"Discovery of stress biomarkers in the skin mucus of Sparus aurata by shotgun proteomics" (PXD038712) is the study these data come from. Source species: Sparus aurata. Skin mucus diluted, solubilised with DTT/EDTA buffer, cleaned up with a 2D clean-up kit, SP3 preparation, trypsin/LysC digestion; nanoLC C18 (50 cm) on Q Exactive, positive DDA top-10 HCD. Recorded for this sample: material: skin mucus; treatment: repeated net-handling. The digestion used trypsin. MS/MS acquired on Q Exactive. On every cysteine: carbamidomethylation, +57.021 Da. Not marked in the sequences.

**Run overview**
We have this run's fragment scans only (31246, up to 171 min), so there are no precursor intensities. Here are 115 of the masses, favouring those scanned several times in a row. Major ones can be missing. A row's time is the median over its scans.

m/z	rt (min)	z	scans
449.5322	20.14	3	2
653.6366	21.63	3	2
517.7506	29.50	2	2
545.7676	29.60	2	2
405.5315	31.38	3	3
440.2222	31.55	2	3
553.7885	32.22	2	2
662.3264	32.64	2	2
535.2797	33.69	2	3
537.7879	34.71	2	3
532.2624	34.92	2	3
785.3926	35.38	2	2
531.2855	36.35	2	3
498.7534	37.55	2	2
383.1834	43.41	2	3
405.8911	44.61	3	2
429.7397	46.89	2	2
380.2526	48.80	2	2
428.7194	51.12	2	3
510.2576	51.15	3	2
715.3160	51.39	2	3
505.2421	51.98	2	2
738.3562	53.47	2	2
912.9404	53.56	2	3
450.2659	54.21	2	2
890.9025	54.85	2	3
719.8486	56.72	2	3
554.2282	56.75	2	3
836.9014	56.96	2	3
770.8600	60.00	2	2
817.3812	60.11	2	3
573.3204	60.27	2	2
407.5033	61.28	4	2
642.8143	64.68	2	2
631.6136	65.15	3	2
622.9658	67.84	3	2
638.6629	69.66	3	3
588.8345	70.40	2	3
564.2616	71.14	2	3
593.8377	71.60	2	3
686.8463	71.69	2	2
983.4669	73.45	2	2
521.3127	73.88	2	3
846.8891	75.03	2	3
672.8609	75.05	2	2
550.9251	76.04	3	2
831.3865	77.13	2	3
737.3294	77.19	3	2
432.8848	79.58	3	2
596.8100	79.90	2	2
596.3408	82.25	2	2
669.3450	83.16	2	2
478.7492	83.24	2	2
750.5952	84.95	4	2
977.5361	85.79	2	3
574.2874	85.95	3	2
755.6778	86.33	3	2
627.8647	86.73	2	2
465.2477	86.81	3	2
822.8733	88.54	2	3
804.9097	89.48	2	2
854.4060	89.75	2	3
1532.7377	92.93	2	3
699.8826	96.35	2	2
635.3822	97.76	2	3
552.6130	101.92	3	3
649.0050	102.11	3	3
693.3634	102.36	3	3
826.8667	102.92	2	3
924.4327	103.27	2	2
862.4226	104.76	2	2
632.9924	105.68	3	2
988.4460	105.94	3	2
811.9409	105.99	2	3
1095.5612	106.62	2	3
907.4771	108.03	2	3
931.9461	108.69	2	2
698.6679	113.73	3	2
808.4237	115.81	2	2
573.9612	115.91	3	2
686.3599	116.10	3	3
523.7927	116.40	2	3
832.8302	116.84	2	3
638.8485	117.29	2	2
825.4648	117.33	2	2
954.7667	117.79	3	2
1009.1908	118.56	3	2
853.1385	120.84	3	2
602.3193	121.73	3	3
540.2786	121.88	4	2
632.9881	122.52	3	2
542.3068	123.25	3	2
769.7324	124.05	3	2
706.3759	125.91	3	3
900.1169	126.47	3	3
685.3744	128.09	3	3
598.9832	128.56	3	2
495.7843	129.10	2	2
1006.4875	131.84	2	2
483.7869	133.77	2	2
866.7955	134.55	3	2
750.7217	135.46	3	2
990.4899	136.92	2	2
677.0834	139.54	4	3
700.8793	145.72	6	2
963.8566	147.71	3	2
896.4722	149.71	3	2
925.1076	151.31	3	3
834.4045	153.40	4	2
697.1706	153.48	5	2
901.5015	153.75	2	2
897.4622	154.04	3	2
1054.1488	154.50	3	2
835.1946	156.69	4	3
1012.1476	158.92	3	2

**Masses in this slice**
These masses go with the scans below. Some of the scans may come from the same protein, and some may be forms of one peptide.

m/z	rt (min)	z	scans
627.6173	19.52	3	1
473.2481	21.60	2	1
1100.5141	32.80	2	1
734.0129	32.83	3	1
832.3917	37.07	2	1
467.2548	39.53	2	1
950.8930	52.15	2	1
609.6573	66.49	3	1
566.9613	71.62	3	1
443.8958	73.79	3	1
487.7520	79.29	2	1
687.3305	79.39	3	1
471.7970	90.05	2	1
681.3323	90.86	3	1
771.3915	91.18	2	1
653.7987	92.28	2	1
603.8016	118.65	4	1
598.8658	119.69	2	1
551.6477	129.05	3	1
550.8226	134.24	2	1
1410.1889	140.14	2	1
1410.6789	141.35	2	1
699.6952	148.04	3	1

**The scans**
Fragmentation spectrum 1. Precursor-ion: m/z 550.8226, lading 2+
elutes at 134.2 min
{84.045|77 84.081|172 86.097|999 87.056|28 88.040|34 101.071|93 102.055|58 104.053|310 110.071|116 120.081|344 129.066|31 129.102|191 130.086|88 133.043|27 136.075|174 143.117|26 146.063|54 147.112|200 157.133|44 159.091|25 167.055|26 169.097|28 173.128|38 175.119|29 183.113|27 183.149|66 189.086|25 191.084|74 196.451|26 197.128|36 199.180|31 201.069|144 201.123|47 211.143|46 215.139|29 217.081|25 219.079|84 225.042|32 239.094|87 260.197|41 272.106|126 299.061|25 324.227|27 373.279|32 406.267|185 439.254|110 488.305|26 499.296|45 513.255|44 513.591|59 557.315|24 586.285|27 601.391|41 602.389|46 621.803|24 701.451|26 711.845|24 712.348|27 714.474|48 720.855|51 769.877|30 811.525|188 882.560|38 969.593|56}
Interpreted peaks: 147.112 [y1 +K], 260.197 [y2 +L], 373.279 [y3 +I], 488.305 [y4 +D], 601.391 [y5 +L], 714.474 [y6 +L], 811.525 [y7 +P], 406.267 [y7²⁺], 882.560 [y8 +A], 969.593 [y9 +S], 219.079 [b2 +MS], 129.102 [y1-H2O], 130.086 [y1-NH3], 201.069 [b2-H2O], 272.106 [b3-H2O], 191.084 [a2], 169.097 [int AP], 183.149 [int PL-CO], 211.143 [int PL], 324.227 [int PLL], 439.254 [int PLLD], 84.081 [immonium K-NH3], 86.097 [immonium L/I], 88.040 [immonium D], 104.053 [immonium M]
Sequence: MSAPLLDILK - almost certain
Protein: Acetyl-CoA carboxylase alpha transcript variant 1 (ACACA, A0A0E3D7Z2)

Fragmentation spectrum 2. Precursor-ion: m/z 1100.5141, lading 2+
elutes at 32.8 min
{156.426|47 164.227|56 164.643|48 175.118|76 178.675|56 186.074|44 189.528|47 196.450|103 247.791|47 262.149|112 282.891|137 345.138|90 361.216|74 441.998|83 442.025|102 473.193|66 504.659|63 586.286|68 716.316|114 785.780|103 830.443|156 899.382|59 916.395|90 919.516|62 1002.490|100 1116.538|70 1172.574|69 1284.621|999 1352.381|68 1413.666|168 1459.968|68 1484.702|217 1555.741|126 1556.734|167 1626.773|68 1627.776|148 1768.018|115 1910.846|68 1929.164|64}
Interpreted peaks: 175.118 [y1 +R], 262.149 [y2 +S], 361.216 [y3 +V], 830.443 [y7], 1002.490 [y9 +GD], 1116.538 [y10 +N], 1284.621 [y12 +PA], 1413.666 [y13 +E], 1484.702 [y14 +A], 1555.741 [y15 +A], 1626.773 [y16 +A], 345.138 [b3 +TNE], 716.316 [b8], 916.395 [b10 +AE], 1556.734 [y15 13C]
Sequence: TNETGAAAAEPANGDQQNVVSR - almost certain
Protein: Perilipin (plin3, A0A671XBN6)

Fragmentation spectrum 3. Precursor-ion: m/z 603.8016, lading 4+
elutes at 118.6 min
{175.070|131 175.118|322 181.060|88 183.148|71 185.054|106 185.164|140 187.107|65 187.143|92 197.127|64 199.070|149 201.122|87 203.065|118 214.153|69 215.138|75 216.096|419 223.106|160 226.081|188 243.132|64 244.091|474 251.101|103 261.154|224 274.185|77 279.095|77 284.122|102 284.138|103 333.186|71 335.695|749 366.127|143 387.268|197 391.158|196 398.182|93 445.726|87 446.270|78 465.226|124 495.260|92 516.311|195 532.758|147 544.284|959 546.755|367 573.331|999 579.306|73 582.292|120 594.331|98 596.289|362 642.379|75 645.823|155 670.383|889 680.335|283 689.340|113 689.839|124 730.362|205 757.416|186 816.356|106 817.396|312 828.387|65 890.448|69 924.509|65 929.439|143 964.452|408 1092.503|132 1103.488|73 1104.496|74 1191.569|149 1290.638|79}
Interpreted peaks: 175.118 [y1 +R], 274.185 [y2 +V], 387.268 [y3 +I], 516.311 [y4 +E], 573.331 [y5 +G], 670.383 [y6 +P], 335.695 [y6²⁺], 757.416 [y7 +S], 203.065 [b2 +DS], 816.356 [b7], 929.439 [b8 +L], 465.226 [b8²⁺], 1092.503 [b9 +Y], 546.755 [b9²⁺], 1191.569 [b10 +V], 596.289 [b10²⁺], 1290.638 [b11 +V], 645.823 [b11²⁺], 689.340 [b12²⁺ +S], 828.387 [b14²⁺ +YD], 185.054 [b2-H2O], 680.335 [b12-H2O²⁺], 175.070 [a2], 187.107 [int VS], 215.138 [int LE-CO], 223.106 [int SY-CO], 243.132 [int LE], 251.101 [int SY], 279.095 [int YD], 284.122 [int PGE], 366.127 [int SYD], 689.839 [b12²⁺ 13C]
Sequence: DSPLEHHLYVVSYDSPGEIVR - almost certain
Protein: dipeptidyl-peptidase IV (DPP9, A0A671VDL2)

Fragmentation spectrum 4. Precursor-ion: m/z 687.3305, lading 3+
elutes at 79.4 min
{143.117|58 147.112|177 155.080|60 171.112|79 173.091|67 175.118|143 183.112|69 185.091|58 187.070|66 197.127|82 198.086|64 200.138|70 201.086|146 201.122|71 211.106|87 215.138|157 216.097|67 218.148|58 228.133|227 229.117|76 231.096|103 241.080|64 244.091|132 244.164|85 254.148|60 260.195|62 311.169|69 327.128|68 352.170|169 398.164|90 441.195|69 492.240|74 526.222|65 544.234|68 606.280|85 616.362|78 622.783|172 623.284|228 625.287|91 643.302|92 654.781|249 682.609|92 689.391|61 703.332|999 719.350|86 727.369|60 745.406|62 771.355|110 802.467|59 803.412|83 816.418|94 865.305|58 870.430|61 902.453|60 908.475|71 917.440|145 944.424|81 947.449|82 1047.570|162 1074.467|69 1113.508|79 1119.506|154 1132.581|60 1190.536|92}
Interpreted peaks: 175.118 [y1 +R], 492.240 [y4 +STE], 606.280 [y5 +N], 703.332 [y6 +P], 352.170 [y6²⁺], 816.418 [y7 +L], 947.449 [y8 +M], 1119.506 [y10 +GD], 1190.536 [y11 +A], 544.234 [b6], 643.302 [b7 +V], 771.355 [b8 +Q], 870.430 [b9 +V], 1113.508 [b12 +AGD], 327.128 [b4-H2O], 398.164 [b5-H2O], 526.222 [b6-H2O], 625.287 [b7-H2O], 198.086 [int SAG-H2O], 216.097 [int SAG], 228.133 [int VAG], 244.091 [int AGD]
Sequence: ESAGAQVQVAGDMLPNSTER - almost certain
Protein: Poly(rC) binding protein 2 (LOC115584729, A0A671WDK8)

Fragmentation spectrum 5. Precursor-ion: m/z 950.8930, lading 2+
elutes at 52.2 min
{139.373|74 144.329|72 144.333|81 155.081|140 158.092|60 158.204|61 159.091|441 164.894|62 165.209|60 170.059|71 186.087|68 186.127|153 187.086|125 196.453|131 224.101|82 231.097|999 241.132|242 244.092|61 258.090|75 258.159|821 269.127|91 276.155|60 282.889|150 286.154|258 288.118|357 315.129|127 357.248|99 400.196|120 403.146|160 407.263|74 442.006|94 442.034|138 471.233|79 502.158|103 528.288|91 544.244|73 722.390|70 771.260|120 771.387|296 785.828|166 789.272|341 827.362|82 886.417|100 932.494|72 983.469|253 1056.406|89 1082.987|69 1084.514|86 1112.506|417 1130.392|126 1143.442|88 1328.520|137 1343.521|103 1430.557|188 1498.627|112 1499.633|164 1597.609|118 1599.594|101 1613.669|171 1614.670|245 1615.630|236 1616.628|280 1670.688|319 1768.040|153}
Interpreted peaks: 231.097 [y2 +PD], 288.118 [y3 +G], 403.146 [y4 +D], 789.272 [y7 +PCE], 1130.392 [y10 +PDE], 1343.521 [y12 +GR], 1430.557 [y13 +S], 1615.630 [y15 +NA], 286.154 [b2 +WV], 400.196 [b3 +N], 471.233 [b4 +A], 771.387 [b7 +SGR], 983.469 [b9 +PD], 1112.506 [b10 +E], 1498.627 [b13 +PCE], 1613.669 [b14 +D], 1670.688 [b15 +G], 771.260 [y7-H2O], 1597.609 [y15-H2O], 258.159 [a2], 1084.514 [a10], 155.081 [int GP], 158.092 [int NA-CO], 186.087 [int NA], 258.090 [int PC], 502.158 [int DEPC], 159.091 [immonium W], 1499.633 [b13 13C], 1614.670 [b14 13C], 1616.628 [y15 13C]
Sequence: WVNASGRPDEPCEDGPD - almost certain
Protein: Alpha-adducin (ADD1, A0A671VZS0)

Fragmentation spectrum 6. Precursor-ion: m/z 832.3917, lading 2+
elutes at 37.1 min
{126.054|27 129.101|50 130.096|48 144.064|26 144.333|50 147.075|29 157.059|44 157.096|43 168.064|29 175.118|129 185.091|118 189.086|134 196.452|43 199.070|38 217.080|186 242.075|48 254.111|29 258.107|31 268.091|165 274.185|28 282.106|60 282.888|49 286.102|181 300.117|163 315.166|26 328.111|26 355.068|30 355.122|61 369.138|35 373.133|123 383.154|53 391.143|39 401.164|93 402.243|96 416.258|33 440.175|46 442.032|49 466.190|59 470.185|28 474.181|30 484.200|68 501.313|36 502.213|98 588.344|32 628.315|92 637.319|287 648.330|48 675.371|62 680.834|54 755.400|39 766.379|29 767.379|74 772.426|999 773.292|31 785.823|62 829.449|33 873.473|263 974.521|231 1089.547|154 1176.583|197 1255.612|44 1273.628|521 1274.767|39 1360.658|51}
Interpreted peaks: 175.118 [y1 +R], 274.185 [y2 +V], 402.243 [y3 +Q], 501.313 [y4 +V], 588.344 [y5 +S], 675.371 [y6 +S], 772.426 [y7 +P], 873.473 [y8 +T], 974.521 [y9 +T], 1089.547 [y10 +D], 1176.583 [y11 +S], 1273.628 [y12 +P], 637.319 [y12²⁺], 1360.658 [y13 +S], 680.834 [y13²⁺], 217.080 [b2 +DT], 391.143 [b4 +SS], 755.400 [y7-NH3], 1255.612 [y12-H2O], 628.315 [y12-H2O²⁺], 199.070 [b2-H2O], 286.102 [b3-H2O], 373.133 [b4-H2O], 470.185 [b5-H2O], 773.292 [b8-H2O], 189.086 [a2], 157.096 [int SP-CO], 185.091 [int SP], 282.106 [int PSD-H2O], 300.117 [int PSD], 315.166 [int SVQ], 401.164 [int PSDT], 502.213 [int PSDTT]
Sequence: DTSSPSDTTPSSVQVR - almost certain
Protein: Extended synaptotagmin 2 (ESYT2, A0A671Z2Z0)

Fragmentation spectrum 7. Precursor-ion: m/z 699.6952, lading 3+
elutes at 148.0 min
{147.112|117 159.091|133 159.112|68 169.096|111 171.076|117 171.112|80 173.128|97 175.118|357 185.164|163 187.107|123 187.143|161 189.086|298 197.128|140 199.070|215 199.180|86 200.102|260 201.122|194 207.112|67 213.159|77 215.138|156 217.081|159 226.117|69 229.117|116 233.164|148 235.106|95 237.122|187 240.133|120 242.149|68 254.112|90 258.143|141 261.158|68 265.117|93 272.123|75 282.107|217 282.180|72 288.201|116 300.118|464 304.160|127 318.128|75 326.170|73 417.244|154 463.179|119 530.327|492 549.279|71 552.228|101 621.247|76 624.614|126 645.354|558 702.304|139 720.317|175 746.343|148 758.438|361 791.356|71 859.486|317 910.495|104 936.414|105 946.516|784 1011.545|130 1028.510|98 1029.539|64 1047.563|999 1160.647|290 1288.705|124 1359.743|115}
Interpreted peaks: 175.118 [y1 +R], 304.160 [y2 +E], 417.244 [y3 +L], 530.327 [y4 +L], 645.354 [y5 +D], 758.438 [y6 +L], 859.486 [y7 +T], 946.516 [y8 +S], 1047.563 [y9 +T], 1160.647 [y10 +I], 1288.705 [y11 +Q], 1359.743 [y12 +A], 217.081 [b2 +DT], 318.128 [b3 +T], 552.228 [b5 +YA], 199.070 [b2-H2O], 300.118 [b3-H2O], 463.179 [b4-H2O], 621.247 [b6-H2O], 720.317 [b7-H2O], 791.356 [b8-H2O], 189.086 [a2], 159.112 [int SV-CO], 169.096 [int SV-H2O], 171.112 [int VA], 187.107 [int SV], 187.143 [int IT-CO], 197.128 [int IT-H2O], 200.102 [int AQ], 201.122 [int LD-CO], 207.112 [int YA-CO], 215.138 [int IT], 229.117 [int LD], 235.106 [int YA], 237.122 [int TY-CO], 240.133 [int ASV-H2O], 242.149 [int QI], 258.143 [int ASV], 265.117 [int TY]
Sequence: DTTYASVAQITSTLDLLER - almost certain
Protein: Perilipin (plin3, A0A671XBN6)

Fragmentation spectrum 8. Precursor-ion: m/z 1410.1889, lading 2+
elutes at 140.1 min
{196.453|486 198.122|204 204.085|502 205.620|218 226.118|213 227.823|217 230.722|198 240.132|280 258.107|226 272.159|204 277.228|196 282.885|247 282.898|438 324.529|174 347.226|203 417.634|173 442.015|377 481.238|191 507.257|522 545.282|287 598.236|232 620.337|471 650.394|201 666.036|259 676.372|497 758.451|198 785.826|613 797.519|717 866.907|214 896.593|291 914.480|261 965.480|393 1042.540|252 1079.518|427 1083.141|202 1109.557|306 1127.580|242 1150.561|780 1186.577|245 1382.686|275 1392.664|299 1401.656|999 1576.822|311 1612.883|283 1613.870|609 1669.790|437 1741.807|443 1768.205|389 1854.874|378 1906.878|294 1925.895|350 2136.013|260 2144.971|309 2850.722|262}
Interpreted peaks: 347.226 [y3 +TVK], 507.257 [y4 +C], 620.337 [y5 +L], 914.480 [y7 +FF], 1042.540 [y8 +Q], 1186.577 [y10 +GS], 1401.656 [y12 +TN], 1669.790 [y15 +GPN], 1854.874 [y17 +NA], 1925.895 [y18 +A], 676.372 [b7], 965.480 [b10 +SMA], 1079.518 [b11 +N], 1150.561 [b12 +A], 545.282 [b6-H2O], 226.118 [int AGP]
Sequence: HTGPGILSMANAGPNTNGSQFFLCTVK - highly likely
Protein: Peptidyl-prolyl cis-trans isomerase (LOC115592636, A0A671YKH6)

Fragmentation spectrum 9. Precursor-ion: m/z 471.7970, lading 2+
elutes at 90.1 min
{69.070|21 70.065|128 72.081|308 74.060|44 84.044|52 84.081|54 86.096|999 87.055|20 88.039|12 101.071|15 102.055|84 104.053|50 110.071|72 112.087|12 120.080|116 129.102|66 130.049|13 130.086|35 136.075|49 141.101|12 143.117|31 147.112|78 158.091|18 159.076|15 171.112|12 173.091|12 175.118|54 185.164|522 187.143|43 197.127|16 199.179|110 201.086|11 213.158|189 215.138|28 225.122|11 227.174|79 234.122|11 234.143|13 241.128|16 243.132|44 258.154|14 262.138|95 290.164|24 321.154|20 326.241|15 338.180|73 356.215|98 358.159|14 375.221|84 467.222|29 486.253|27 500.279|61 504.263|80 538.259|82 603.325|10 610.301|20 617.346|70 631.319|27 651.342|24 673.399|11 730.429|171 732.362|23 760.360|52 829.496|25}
Interpreted peaks: 147.112 [y1 +K], 262.138 [y2 +D], 375.221 [y3 +L], 504.263 [y4 +E], 617.346 [y5 +I], 730.429 [y6 +L], 829.496 [y7 +V], 213.158 [b2 +LV], 326.241 [b3 +L], 129.102 [y1-H2O], 130.086 [y1-NH3], 486.253 [y4-H2O], 185.164 [a2], 199.179 [int LI-CO], 215.138 [int IE-CO], 225.122 [int IE-H2O], 227.174 [int LI], 243.132 [int IE], 356.215 [int LIE], 358.159 [int ELD], 72.081 [immonium V], 84.044 [immonium E-H2O], 84.081 [immonium K-NH3], 86.096 [immonium L/I], 88.039 [immonium D], 102.055 [immonium E]
Sequence: LVLIELDK - about even; LVLIEIDK - about even
These differ only by I and L, which have the same mass.
Protein: Arachidonate 12-lipoxygenase, 12R-type-like (LOC115592157, A0A671WZH0)
Looks chimeric with: TRLEMEIAEYR [z=3] - 175.118 [y1], 258.154 [b2], 338.180 [y2], 467.222 [y3], 500.279 [b4], 538.259 [y4], 631.319 [b5], 651.342 [y5], 760.360 [b6]

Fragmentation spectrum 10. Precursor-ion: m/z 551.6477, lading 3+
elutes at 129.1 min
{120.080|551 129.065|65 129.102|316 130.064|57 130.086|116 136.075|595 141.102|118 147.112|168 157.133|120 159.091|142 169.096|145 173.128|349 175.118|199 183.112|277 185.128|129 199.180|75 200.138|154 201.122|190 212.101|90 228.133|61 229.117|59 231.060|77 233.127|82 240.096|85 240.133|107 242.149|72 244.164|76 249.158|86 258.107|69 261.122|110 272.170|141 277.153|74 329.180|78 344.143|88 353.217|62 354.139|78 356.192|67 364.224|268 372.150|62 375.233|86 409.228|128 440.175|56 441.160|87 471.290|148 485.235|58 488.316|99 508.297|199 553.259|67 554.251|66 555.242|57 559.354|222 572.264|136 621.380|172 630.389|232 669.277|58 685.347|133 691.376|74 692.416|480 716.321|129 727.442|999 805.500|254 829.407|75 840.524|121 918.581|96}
Interpreted peaks: 175.118 [y1 +R], 375.233 [y3 +LS], 488.316 [y4 +L], 559.354 [y5 +A], 630.389 [y6 +A], 727.442 [y7 +P], 364.224 [y7²⁺], 840.524 [y8 +L], 201.122 [b2 +SI], 572.264 [b5 +EQN], 685.347 [b6 +I], 471.290 [y4-NH3], 183.112 [b2-H2O], 554.251 [b5-H2O], 555.242 [b5-NH3], 173.128 [a2], 240.133 [int PAA], 353.217 [int LPAA], 354.139 [int EQN-H2O], 356.192 [int QNI], 372.150 [int EQN], 485.235 [int IEQN]
Sequence: SIEQNIQLPAALLSR - almost certain
Protein: DNA replication licensing factor MCM7 (MCM7, A0A671XX92)

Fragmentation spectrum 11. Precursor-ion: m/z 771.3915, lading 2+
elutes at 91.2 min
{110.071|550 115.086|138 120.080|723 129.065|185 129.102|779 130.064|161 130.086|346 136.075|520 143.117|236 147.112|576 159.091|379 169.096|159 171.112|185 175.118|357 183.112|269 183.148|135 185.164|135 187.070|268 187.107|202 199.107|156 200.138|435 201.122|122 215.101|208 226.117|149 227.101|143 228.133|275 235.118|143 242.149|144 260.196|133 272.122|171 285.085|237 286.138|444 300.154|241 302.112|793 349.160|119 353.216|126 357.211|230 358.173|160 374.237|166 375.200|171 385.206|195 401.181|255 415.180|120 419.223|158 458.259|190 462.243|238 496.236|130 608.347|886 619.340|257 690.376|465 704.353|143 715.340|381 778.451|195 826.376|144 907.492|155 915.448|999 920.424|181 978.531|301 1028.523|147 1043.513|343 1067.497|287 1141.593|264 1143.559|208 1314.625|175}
Interpreted peaks: 147.112 [y1 +K], 260.196 [y2 +I], 374.237 [y3 +N], 608.347 [y5 +PH], 778.451 [y7 +GI], 907.492 [y8 +E], 978.531 [y9 +A], 1141.593 [y10 +Y], 302.112 [b2 +WD], 401.181 [b3 +V], 129.102 [y1-H2O], 130.086 [y1-NH3], 357.211 [y3-NH3], 300.154 [int EGI], 349.160 [int PHN], 462.243 [int IPHN], 110.071 [immonium H], 136.075 [immonium Y], 159.091 [immonium W]
Sequence: WDVYAEGIPHNIK - almost certain
Protein: Arachidonate 12-lipoxygenase, 12R-type-like (LOC115592157, A0A671WZH0)

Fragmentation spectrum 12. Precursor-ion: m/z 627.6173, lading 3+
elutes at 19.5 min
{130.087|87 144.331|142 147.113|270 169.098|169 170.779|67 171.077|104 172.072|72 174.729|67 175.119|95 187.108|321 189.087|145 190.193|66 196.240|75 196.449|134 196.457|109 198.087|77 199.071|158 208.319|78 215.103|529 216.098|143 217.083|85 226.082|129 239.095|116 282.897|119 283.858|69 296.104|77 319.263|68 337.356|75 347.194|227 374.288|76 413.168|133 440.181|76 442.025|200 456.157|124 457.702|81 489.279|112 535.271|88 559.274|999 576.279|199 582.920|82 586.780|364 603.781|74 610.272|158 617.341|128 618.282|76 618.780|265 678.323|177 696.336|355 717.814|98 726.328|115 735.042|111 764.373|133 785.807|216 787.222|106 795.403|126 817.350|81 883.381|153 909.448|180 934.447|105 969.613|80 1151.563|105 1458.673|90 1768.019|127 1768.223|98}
Interpreted peaks: 147.113 [y1 +K], 347.194 [y3 +AE], 559.274 [y5 +PD], 696.336 [y6 +H], 795.403 [y7 +V], 909.448 [y8 +N], 576.279 [y10²⁺ +NQ], 726.328 [y13²⁺ +GNE], 215.103 [b2 +VD], 130.087 [y1-NH3], 678.323 [y6-H2O], 717.814 [y13-NH3²⁺], 413.168 [b4-NH3], 187.108 [a2], 172.072 [int NG], 189.087 [int DT-CO], 198.087 [int TN-H2O], 199.071 [int DT-H2O], 216.098 [int TN], 217.083 [int DT]
Sequence: VDTNGNENQNVHPDAEK - almost certain
Protein: Cell growth-regulating nucleolar protein (LYAR, A0A671UKB7)

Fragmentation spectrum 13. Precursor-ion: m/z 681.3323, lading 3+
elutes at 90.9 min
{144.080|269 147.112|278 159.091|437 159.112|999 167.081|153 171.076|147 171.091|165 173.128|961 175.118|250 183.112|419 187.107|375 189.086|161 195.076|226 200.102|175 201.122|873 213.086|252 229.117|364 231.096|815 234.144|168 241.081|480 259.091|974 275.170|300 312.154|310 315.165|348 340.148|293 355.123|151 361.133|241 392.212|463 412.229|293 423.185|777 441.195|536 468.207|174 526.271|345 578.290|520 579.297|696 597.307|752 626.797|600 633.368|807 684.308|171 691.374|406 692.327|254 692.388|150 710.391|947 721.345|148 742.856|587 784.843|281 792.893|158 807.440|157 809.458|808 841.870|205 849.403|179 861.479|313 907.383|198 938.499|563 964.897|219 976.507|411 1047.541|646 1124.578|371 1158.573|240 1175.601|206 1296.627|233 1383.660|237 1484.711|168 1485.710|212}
Interpreted peaks: 147.112 [y1 +K], 275.170 [y3 +GA], 412.229 [y4 +H], 526.271 [y5 +N], 597.307 [y6 +A], 710.391 [y7 +L], 809.458 [y8 +V], 938.499 [y9 +E], 1124.578 [y10 +W], 1296.627 [y12 +GD], 1383.660 [y13 +S], 692.327 [y13²⁺], 1484.711 [y14 +T], 742.856 [y14²⁺], 259.091 [b2 +EE], 201.122 [y2-NH3], 241.081 [b2-H2O], 340.148 [b3-H2O], 441.195 [b4-H2O], 231.096 [a2], 171.076 [int TS-H2O], 189.086 [int TS], 229.117 [int EV], 361.133 [int TSGD], 159.091 [immonium W], 1485.710 [y14 13C]
Sequence: EEVTVTSGDWEVLANHGAK - almost certain
Protein: dipeptidyl-peptidase IV (DPP9, A0A671VDL2)
Looks chimeric with: SVQADGLLWGTSK [z=2] - 187.107 [b2], 234.144 [y2], 315.165 [b3], 392.212 [y4], 578.290 [y5], 691.374 [y6], 861.479 [y8], 976.507 [y9], 1047.541 [y10], 1175.601 [y11]

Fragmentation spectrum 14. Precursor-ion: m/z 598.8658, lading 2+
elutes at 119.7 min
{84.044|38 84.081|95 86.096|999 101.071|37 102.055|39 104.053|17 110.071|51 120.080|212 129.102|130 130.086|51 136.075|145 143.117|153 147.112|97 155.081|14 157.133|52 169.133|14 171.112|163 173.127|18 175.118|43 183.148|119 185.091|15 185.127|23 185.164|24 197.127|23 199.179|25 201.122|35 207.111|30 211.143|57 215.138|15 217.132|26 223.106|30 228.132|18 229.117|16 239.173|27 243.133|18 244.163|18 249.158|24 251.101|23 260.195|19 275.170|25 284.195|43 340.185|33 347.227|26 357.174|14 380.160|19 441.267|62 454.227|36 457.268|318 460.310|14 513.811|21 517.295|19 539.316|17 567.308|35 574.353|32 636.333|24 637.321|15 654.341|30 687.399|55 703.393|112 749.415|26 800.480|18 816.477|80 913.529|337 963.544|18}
Interpreted peaks: 147.112 [y1 +K], 260.195 [y2 +I], 347.227 [y3 +S], 460.310 [y4 +L], 574.353 [y5 +N], 703.393 [y6 +E], 816.477 [y7 +L], 913.529 [y8 +P], 457.268 [y8²⁺], 513.811 [y9²⁺ +I], 171.112 [b2 +GI], 284.195 [b3 +I], 129.102 [y1-H2O], 130.086 [y1-NH3], 143.117 [a2], 173.127 [int LS-CO], 183.148 [int IP-CO], 201.122 [int LS], 211.143 [int IP], 215.138 [int LE-CO], 228.132 [int NL], 243.133 [int LE], 340.185 [int PLE], 357.174 [int LEN], 454.227 [int PLEN], 567.308 [int PLENL], 654.341 [int PLENLS], 84.044 [immonium E-H2O], 84.081 [immonium K-NH3], 86.096 [immonium L/I], 102.055 [immonium E]
Sequence: GIIPLENLSIK - almost certain
Protein: Cytohesin 1a (CYTH1, A0A671YRR8)

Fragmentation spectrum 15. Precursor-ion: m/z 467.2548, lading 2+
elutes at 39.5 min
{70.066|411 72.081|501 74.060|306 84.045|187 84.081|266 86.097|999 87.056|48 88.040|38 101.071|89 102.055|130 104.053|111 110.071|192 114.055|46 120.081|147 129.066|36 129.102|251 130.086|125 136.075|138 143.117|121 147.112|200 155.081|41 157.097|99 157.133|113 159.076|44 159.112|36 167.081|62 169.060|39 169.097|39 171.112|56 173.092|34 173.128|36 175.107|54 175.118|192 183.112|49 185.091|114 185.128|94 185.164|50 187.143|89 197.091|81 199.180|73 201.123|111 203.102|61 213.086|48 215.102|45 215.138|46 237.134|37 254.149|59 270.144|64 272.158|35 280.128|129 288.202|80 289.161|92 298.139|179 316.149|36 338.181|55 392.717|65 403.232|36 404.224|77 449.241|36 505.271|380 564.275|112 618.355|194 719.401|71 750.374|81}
Interpreted peaks: 175.118 [y1 +R], 404.224 [y3 +TQ], 505.271 [y4 +T], 618.355 [y5 +I], 719.401 [y6 +T], 114.055 [b1 +[Acetyl]-A], 215.102 [b2 +T], 316.149 [b3 +T], 197.091 [b2-H2O], 298.139 [b3-H2O], 74.060 [immonium T], 84.045 [immonium Q-NH3], 86.097 [immonium L/I], 101.071 [immonium Q]
Sequence: [Acetyl]-ATTITTQR - almost certain
Protein: Toll interacting protein (TOLLIP, A0A671UBH9)

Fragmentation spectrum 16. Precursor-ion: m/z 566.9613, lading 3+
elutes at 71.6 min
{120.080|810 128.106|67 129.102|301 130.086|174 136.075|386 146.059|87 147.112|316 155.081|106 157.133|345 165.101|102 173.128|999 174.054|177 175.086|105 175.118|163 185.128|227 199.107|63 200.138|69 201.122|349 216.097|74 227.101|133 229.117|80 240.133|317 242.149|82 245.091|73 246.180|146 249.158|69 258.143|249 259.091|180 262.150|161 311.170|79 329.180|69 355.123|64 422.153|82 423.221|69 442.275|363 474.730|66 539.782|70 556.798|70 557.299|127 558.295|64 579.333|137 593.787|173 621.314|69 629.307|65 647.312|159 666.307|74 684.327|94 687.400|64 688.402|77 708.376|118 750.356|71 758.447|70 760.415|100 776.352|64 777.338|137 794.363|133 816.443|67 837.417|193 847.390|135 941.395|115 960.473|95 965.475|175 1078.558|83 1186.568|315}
Interpreted peaks: 147.112 [y1 +K], 246.180 [y2 +V], 684.327 [y6], 847.390 [y7 +Y], 960.473 [y8 +I], 1186.568 [y10 +PE], 593.787 [y10²⁺], 629.307 [y11²⁺ +A], 185.128 [b2 +LA], 242.149 [b3 +G], 329.180 [b4 +S], 129.102 [y1-H2O], 130.086 [y1-NH3], 311.170 [b4-H2O], 157.133 [a2], 216.097 [int AGS], 240.133 [int GSI-H2O], 258.143 [int GSI], 136.075 [immonium Y]
Sequence: LAGSIAPEIYGHEDVK - almost certain
Protein: DNA replication licensing factor MCM7 (MCM7, A0A671XX92)
Looks chimeric with: TVEEYLQEEHPGLR [z=3] - 175.118 [y1], 201.122 [b2], 442.275 [y4], 579.333 [y5], 708.376 [y6], 837.417 [y7], 965.475 [y8], 1078.558 [y9]

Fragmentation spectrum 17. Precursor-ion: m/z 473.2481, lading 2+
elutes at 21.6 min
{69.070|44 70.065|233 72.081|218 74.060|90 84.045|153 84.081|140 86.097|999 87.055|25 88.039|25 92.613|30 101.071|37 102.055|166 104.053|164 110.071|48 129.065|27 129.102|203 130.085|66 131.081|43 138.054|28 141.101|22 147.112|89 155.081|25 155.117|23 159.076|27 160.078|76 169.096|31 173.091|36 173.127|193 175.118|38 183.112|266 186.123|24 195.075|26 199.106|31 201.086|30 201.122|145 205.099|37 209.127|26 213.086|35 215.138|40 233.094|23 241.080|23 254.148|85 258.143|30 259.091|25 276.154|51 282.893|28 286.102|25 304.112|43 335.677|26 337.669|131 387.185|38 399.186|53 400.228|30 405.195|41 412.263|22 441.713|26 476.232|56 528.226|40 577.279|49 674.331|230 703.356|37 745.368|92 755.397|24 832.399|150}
Interpreted peaks: 147.112 [y1 +K], 276.154 [y2 +E], 405.195 [y3 +E], 476.232 [y4 +A], 577.279 [y5 +T], 674.331 [y6 +P], 337.669 [y6²⁺], 745.368 [y7 +A], 832.399 [y8 +S], 201.122 [b2 +IS], 129.102 [y1-H2O], 130.085 [y1-NH3], 258.143 [y2-H2O], 387.185 [y3-H2O], 183.112 [b2-H2O], 254.148 [b3-H2O], 173.127 [a2], 131.081 [int SA-CO], 141.101 [int AP-CO], 155.081 [int TA-H2O], 159.076 [int SA], 169.096 [int AP], 173.091 [int TA], 199.106 [int PT], 201.086 [int AE], 241.080 [int EE-H2O], 259.091 [int EE], 399.186 [int PTAE], 528.226 [int PTAEE], 70.065 [immonium P], 74.060 [immonium T], 84.045 [immonium E-H2O], 84.081 [immonium K-NH3], 86.097 [immonium L/I], 102.055 [immonium E]
Sequence: ISAPTAEEK - almost certain
Protein: Cytohesin 1a (CYTH1, A0A671YRR8)

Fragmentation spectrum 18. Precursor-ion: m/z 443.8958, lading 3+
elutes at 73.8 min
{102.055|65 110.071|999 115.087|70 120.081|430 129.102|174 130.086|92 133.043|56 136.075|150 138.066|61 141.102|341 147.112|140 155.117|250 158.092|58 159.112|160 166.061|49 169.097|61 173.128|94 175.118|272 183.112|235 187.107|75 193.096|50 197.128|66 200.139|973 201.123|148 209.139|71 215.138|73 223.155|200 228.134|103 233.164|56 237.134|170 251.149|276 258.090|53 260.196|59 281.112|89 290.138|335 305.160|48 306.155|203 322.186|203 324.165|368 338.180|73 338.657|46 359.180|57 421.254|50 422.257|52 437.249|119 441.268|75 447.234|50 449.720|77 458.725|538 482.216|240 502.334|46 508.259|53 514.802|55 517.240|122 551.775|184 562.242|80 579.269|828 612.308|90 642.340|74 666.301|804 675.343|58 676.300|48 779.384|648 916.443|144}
Interpreted peaks: 175.118 [y1 +R], 322.186 [y2 +F], 482.216 [y3 +C], 579.269 [y4 +P], 290.138 [y4²⁺], 666.301 [y5 +S], 779.384 [y6 +L], 916.443 [y7 +H], 458.725 [y7²⁺], 508.259 [y8²⁺ +V], 551.775 [y9²⁺ +S], 228.134 [b2 +NI], 158.092 [y1-NH3], 305.160 [y2-NH3], 562.242 [y4-NH3], 449.720 [y7-H2O²⁺], 200.139 [a2], 159.112 [int SV-CO], 169.097 [int SV-H2O], 173.128 [int IS-CO], 183.112 [int IS-H2O], 187.107 [int SV], 201.123 [int IS], 209.139 [int VH-CO], 223.155 [int HL-CO], 237.134 [int VH], 251.149 [int HL], 258.090 [int PC], 306.155 [int SVH-H2O], 324.165 [int SVH], 338.180 [int HLS], 437.249 [int ISVH], 110.071 [immonium H], 120.081 [immonium F], 133.043 [immonium C(cam)]
Sequence: NISVHLSPCFR - almost certain
Protein: Small ribosomal subunit protein uS17 (RPS11, A0A671Y901)

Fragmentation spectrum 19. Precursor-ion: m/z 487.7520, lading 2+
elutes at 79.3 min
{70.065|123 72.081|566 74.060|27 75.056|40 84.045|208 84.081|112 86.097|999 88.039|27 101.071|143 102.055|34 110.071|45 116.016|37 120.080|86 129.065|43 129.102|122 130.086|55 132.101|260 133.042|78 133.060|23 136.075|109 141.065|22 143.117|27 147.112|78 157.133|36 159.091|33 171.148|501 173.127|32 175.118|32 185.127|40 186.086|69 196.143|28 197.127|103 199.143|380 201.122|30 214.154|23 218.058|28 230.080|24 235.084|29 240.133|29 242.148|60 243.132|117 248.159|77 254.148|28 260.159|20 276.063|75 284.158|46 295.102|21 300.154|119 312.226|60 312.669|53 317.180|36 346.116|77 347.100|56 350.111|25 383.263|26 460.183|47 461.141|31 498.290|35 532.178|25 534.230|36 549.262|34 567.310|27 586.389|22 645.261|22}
Interpreted peaks: 132.101 [y1 +L], 260.159 [y2 +Q], 317.180 [y3 +G], 199.143 [b2 +VV], 312.226 [b3 +I], 383.263 [b4 +A], 498.290 [b5 +D], 242.148 [y2-H2O], 243.132 [y2-NH3], 300.154 [y3-NH3], 460.183 [y4-NH3], 645.261 [y6-H2O], 171.148 [a2], 157.133 [int IA-CO], 185.127 [int IA], 186.086 [int GQ], 218.058 [int CG], 276.063 [int DC], 346.116 [int CGQ], 347.100 [int ADC], 461.141 [int DCGQ], 72.081 [immonium V], 84.045 [immonium Q-NH3], 86.097 [immonium L/I], 88.039 [immonium D], 101.071 [immonium Q], 133.042 [immonium C(cam)]
Sequence: VVIADCGQL - almost certain
Protein: Peptidyl-prolyl cis-trans isomerase (LOC115592636, A0A671YKH6)

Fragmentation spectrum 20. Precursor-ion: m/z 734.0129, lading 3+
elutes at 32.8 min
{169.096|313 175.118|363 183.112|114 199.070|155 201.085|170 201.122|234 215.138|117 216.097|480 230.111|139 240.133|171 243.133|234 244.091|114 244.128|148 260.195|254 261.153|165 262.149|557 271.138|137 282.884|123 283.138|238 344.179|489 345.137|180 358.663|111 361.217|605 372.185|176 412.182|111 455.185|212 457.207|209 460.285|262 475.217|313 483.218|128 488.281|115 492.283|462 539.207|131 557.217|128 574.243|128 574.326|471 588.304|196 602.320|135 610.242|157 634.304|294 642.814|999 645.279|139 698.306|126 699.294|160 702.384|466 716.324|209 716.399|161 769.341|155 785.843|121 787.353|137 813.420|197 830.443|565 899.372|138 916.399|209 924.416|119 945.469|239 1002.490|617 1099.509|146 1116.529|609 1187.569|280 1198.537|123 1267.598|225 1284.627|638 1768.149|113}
Same neutral mass as scan 2, in a different charge state and at about the same time. Recurring here: that scan's b10, y1, y2, y3, y7, y9, y10 and y12.
Interpreted peaks: 175.118 [y1 +R], 262.149 [y2 +S], 361.217 [y3 +V], 460.285 [y4 +V], 574.326 [y5 +N], 702.384 [y6 +Q], 830.443 [y7 +Q], 945.469 [y8 +D], 1002.490 [y9 +G], 1116.529 [y10 +N], 1187.569 [y11 +A], 1284.627 [y12 +P], 642.814 [y12²⁺], 216.097 [b2 +TN], 345.137 [b3 +E], 574.243 [b6 +TGA], 645.279 [b7 +A], 787.353 [b9 +AA], 916.399 [b10 +E], 813.420 [y7-NH3], 1099.509 [y10-NH3], 1267.598 [y12-NH3], 634.304 [y12-NH3²⁺], 199.070 [b2-NH3], 557.217 [b6-NH3], 698.306 [b8-H2O], 699.294 [b8-NH3], 769.341 [b9-H2O], 899.372 [b10-NH3], 169.096 [int PA], 201.085 [int AE], 230.111 [int TGA], 244.091 [int NE], 271.138 [int GAAA], 283.138 [int PAN], 412.182 [int EPAN], 455.185 [int PANGD]
Sequence: TNETGAAAAEPANGDQQNVVSR - almost certain
Protein: Perilipin (plin3, A0A671XBN6)

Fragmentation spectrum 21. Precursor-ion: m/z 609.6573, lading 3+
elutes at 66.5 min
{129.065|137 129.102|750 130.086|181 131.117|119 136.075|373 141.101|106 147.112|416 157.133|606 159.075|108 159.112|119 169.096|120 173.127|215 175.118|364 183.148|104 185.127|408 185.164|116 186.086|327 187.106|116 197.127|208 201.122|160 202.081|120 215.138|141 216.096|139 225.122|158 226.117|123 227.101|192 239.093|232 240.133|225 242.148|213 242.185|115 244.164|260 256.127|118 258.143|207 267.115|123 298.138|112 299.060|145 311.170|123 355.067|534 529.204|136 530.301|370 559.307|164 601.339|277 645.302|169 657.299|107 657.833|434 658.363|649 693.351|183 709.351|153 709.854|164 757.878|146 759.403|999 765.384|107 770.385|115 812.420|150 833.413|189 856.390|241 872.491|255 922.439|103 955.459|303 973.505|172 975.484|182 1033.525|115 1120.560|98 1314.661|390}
Relative to scan 16, this peptide measures about 128.09 Da heavier. Shared peaks include that scan's b2, b3 and y1. Moved by the same mass, divided by the ion's charge: that scan's y6 to 812.420 (y7 here), y7 to 975.484 (y8 here), y10 to 1314.661 (y11 here), y10²⁺ to 657.833 (y11²⁺ here), y11²⁺ to 693.351 (y12²⁺ here).
Interpreted peaks: 147.112 [y1 +K], 812.420 [y7], 975.484 [y8 +Y], 1314.661 [y11 +PEI], 657.833 [y11²⁺], 693.351 [y12²⁺ +A], 185.127 [b2 +LA], 242.148 [b3 +G], 129.102 [y1-H2O], 130.086 [y1-NH3], 311.170 [b4-H2O], 157.133 [a2], 216.096 [int AGS], 240.133 [int GSI-H2O], 258.143 [int GSI], 298.138 [int APE], 136.075 [immonium Y]
Sequence: LAGSIAPEIYGHEDVKK - highly likely
Protein: DNA replication licensing factor MCM7 (MCM7, A0A671XX92)

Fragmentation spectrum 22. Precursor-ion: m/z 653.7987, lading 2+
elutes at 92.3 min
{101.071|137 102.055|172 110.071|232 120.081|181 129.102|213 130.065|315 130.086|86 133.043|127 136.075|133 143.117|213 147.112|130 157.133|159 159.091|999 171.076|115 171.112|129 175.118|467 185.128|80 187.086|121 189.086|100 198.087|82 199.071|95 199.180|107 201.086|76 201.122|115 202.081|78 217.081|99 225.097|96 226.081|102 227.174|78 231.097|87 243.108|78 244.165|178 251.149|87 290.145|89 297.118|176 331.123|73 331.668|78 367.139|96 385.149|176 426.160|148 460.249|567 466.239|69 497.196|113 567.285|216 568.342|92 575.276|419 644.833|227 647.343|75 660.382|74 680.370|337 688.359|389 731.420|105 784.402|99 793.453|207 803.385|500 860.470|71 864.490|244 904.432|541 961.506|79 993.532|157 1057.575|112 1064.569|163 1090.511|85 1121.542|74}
Interpreted peaks: 175.118 [y1 +R], 290.145 [y2 +D], 460.249 [y4 +GI], 575.276 [y5 +D], 688.359 [y6 +I], 803.385 [y7 +D], 904.432 [y8 +T], 1090.511 [y9 +W], 217.081 [b2 +ES], 199.071 [b2-H2O], 385.149 [b3-H2O], 102.055 [a1], 189.086 [a2], 143.117 [int GI-CO], 171.112 [int GI], 159.091 [immonium W]
Sequence: ESWTDIDGIDR - almost certain
Protein: Arachidonate 12-lipoxygenase, 12R-type-like (LOC115592157, A0A671WZH0)
Looks chimeric with: QNAEAILTSGFR [z=2] - 243.108 [b2], 466.239 [y4], 567.285 [y5], 680.370 [y6], 793.453 [y7], 864.490 [y8], 993.532 [y9], 1064.569 [y10]

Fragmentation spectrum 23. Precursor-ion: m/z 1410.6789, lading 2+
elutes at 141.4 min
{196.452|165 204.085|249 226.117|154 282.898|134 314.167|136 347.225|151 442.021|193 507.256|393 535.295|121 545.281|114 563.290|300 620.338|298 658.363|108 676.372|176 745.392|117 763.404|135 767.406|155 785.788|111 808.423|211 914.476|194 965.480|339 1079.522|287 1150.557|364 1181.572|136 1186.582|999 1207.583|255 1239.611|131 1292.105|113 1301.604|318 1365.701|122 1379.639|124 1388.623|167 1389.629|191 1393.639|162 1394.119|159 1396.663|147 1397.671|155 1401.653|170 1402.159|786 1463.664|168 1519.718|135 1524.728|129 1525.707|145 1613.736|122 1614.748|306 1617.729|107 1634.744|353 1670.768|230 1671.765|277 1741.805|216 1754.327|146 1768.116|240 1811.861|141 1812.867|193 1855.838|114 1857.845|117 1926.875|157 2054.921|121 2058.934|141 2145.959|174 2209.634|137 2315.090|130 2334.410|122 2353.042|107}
Compared with scan 8, the neutral mass is about 0.98 Da heavier. Recurring here: that scan's b10, b11, b12, y3, y4, y5, y7 and y10. Shifted by that mass: scan 8's y15 to 1670.768, y17 to 1855.838, y18 to 1926.875.
Interpreted peaks: 347.225 [y3 +TVK], 507.256 [y4 +C], 620.338 [y5 +L], 767.406 [y6 +F], 914.476 [y7 +F], 1186.582 [y10 +GSQ], 1301.604 [y11 +N[Deamidated]], 1613.736 [y14 +PNT], 1670.768 [y15 +G], 1741.805 [y16 +A], 1855.838 [y17 +N], 1926.875 [y18 +A], 563.290 [b6], 676.372 [b7 +L], 763.404 [b8 +S], 965.480 [b10 +MA], 1079.522 [b11 +N], 1150.557 [b12 +A], 1207.583 [b13 +G], 1519.718 [b16 +PNT], 1634.744 [b17 +N[Deamidated]], 545.281 [b6-H2O], 658.363 [b7-H2O], 745.392 [b8-H2O], 1617.729 [b17-NH3], 535.295 [a6], 1401.653 [precursor-H2O²⁺], 1402.159 [precursor-NH3²⁺], 226.117 [int AGP], 1671.765 [y15 13C]
Sequence: HTGPGILSMANAGPNTN[Deamidated]GSQFFLCTVK - almost certain
Protein: Peptidyl-prolyl cis-trans isomerase (LOC115592636, A0A671YKH6)

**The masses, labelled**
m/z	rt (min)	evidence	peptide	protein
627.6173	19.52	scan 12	VDTNGNENQNVHPDAEK	LYAR
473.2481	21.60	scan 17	ISAPTAEEK	CYTH1
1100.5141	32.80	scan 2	TNETGAAAAEPANGDQQNVVSR	plin3
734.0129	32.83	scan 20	TNETGAAAAEPANGDQQNVVSR	plin3
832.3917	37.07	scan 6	DTSSPSDTTPSSVQVR	ESYT2
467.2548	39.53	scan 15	[Acetyl]-ATTITTQR	TOLLIP
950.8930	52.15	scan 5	WVNASGRPDEPCEDGPD	ADD1
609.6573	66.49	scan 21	LAGSIAPEIYGHEDVKK	MCM7
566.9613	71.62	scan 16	LAGSIAPEIYGHEDVK	MCM7
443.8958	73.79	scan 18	NISVHLSPCFR	RPS11
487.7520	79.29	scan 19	VVIADCGQL	Peptidyl-prolyl cis-trans isomerase (A0A671YKH6)
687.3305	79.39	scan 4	ESAGAQVQVAGDMLPNSTER	Poly(rC) binding protein 2 (A0A671WDK8)
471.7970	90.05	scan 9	LVLIELDK (I or L uncertain)	Arachidonate 12-lipoxygenase, 12R-type-like (A0A671WZH0)
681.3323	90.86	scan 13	EEVTVTSGDWEVLANHGAK	DPP9
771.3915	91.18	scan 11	WDVYAEGIPHNIK	Arachidonate 12-lipoxygenase, 12R-type-like (A0A671WZH0)
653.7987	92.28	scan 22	ESWTDIDGIDR	Arachidonate 12-lipoxygenase, 12R-type-like (A0A671WZH0)
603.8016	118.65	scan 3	DSPLEHHLYVVSYDSPGEIVR	DPP9
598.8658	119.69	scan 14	GIIPLENLSIK	CYTH1
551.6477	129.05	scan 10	SIEQNIQLPAALLSR	MCM7
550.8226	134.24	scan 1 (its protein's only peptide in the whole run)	MSAPLLDILK	ACACA (rests on one peptide)
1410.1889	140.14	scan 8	HTGPGILSMANAGPNTNGSQFFLCTVK	Peptidyl-prolyl cis-trans isomerase (A0A671YKH6)
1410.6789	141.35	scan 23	HTGPGILSMANAGPNTN[Deamidated]GSQFFLCTVK	Peptidyl-prolyl cis-trans isomerase (A0A671YKH6)
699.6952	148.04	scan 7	DTTYASVAQITSTLDLLER	plin3

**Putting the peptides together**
- Scans 2, 7 and 20: 2 peptides of Perilipin (plin3, A0A671XBN6). These scans cover residues 7-28 and 241-259 of its 426 residues.
- Scans 3 and 13: 2 peptides of dipeptidyl-peptidase IV (DPP9, A0A671VDL2). These scans cover residues 548-566 and 589-609 of its 932 residues.
- Scans 8, 19 and 23: 2 peptides of Peptidyl-prolyl cis-trans isomerase (LOC115592636, A0A671YKH6). These scans cover residues 92-118 and 156-164 of its 164 residues.
- Scans 9, 11 and 22: 3 peptides of Arachidonate 12-lipoxygenase, 12R-type-like (LOC115592157, A0A671WZH0). These scans cover residues 66-73, 148-160 and 202-212 of its 670 residues.
- Scans 10, 16 and 21: 3 peptides of DNA replication licensing factor MCM7 (MCM7, A0A671XX92). These scans cover residues 337-353 and 501-515 of its 728 residues.
- Scans 14 and 17: 2 peptides of Cytohesin 1a (CYTH1, A0A671YRR8). These scans cover residues 304-314 and 357-365 of its 466 residues.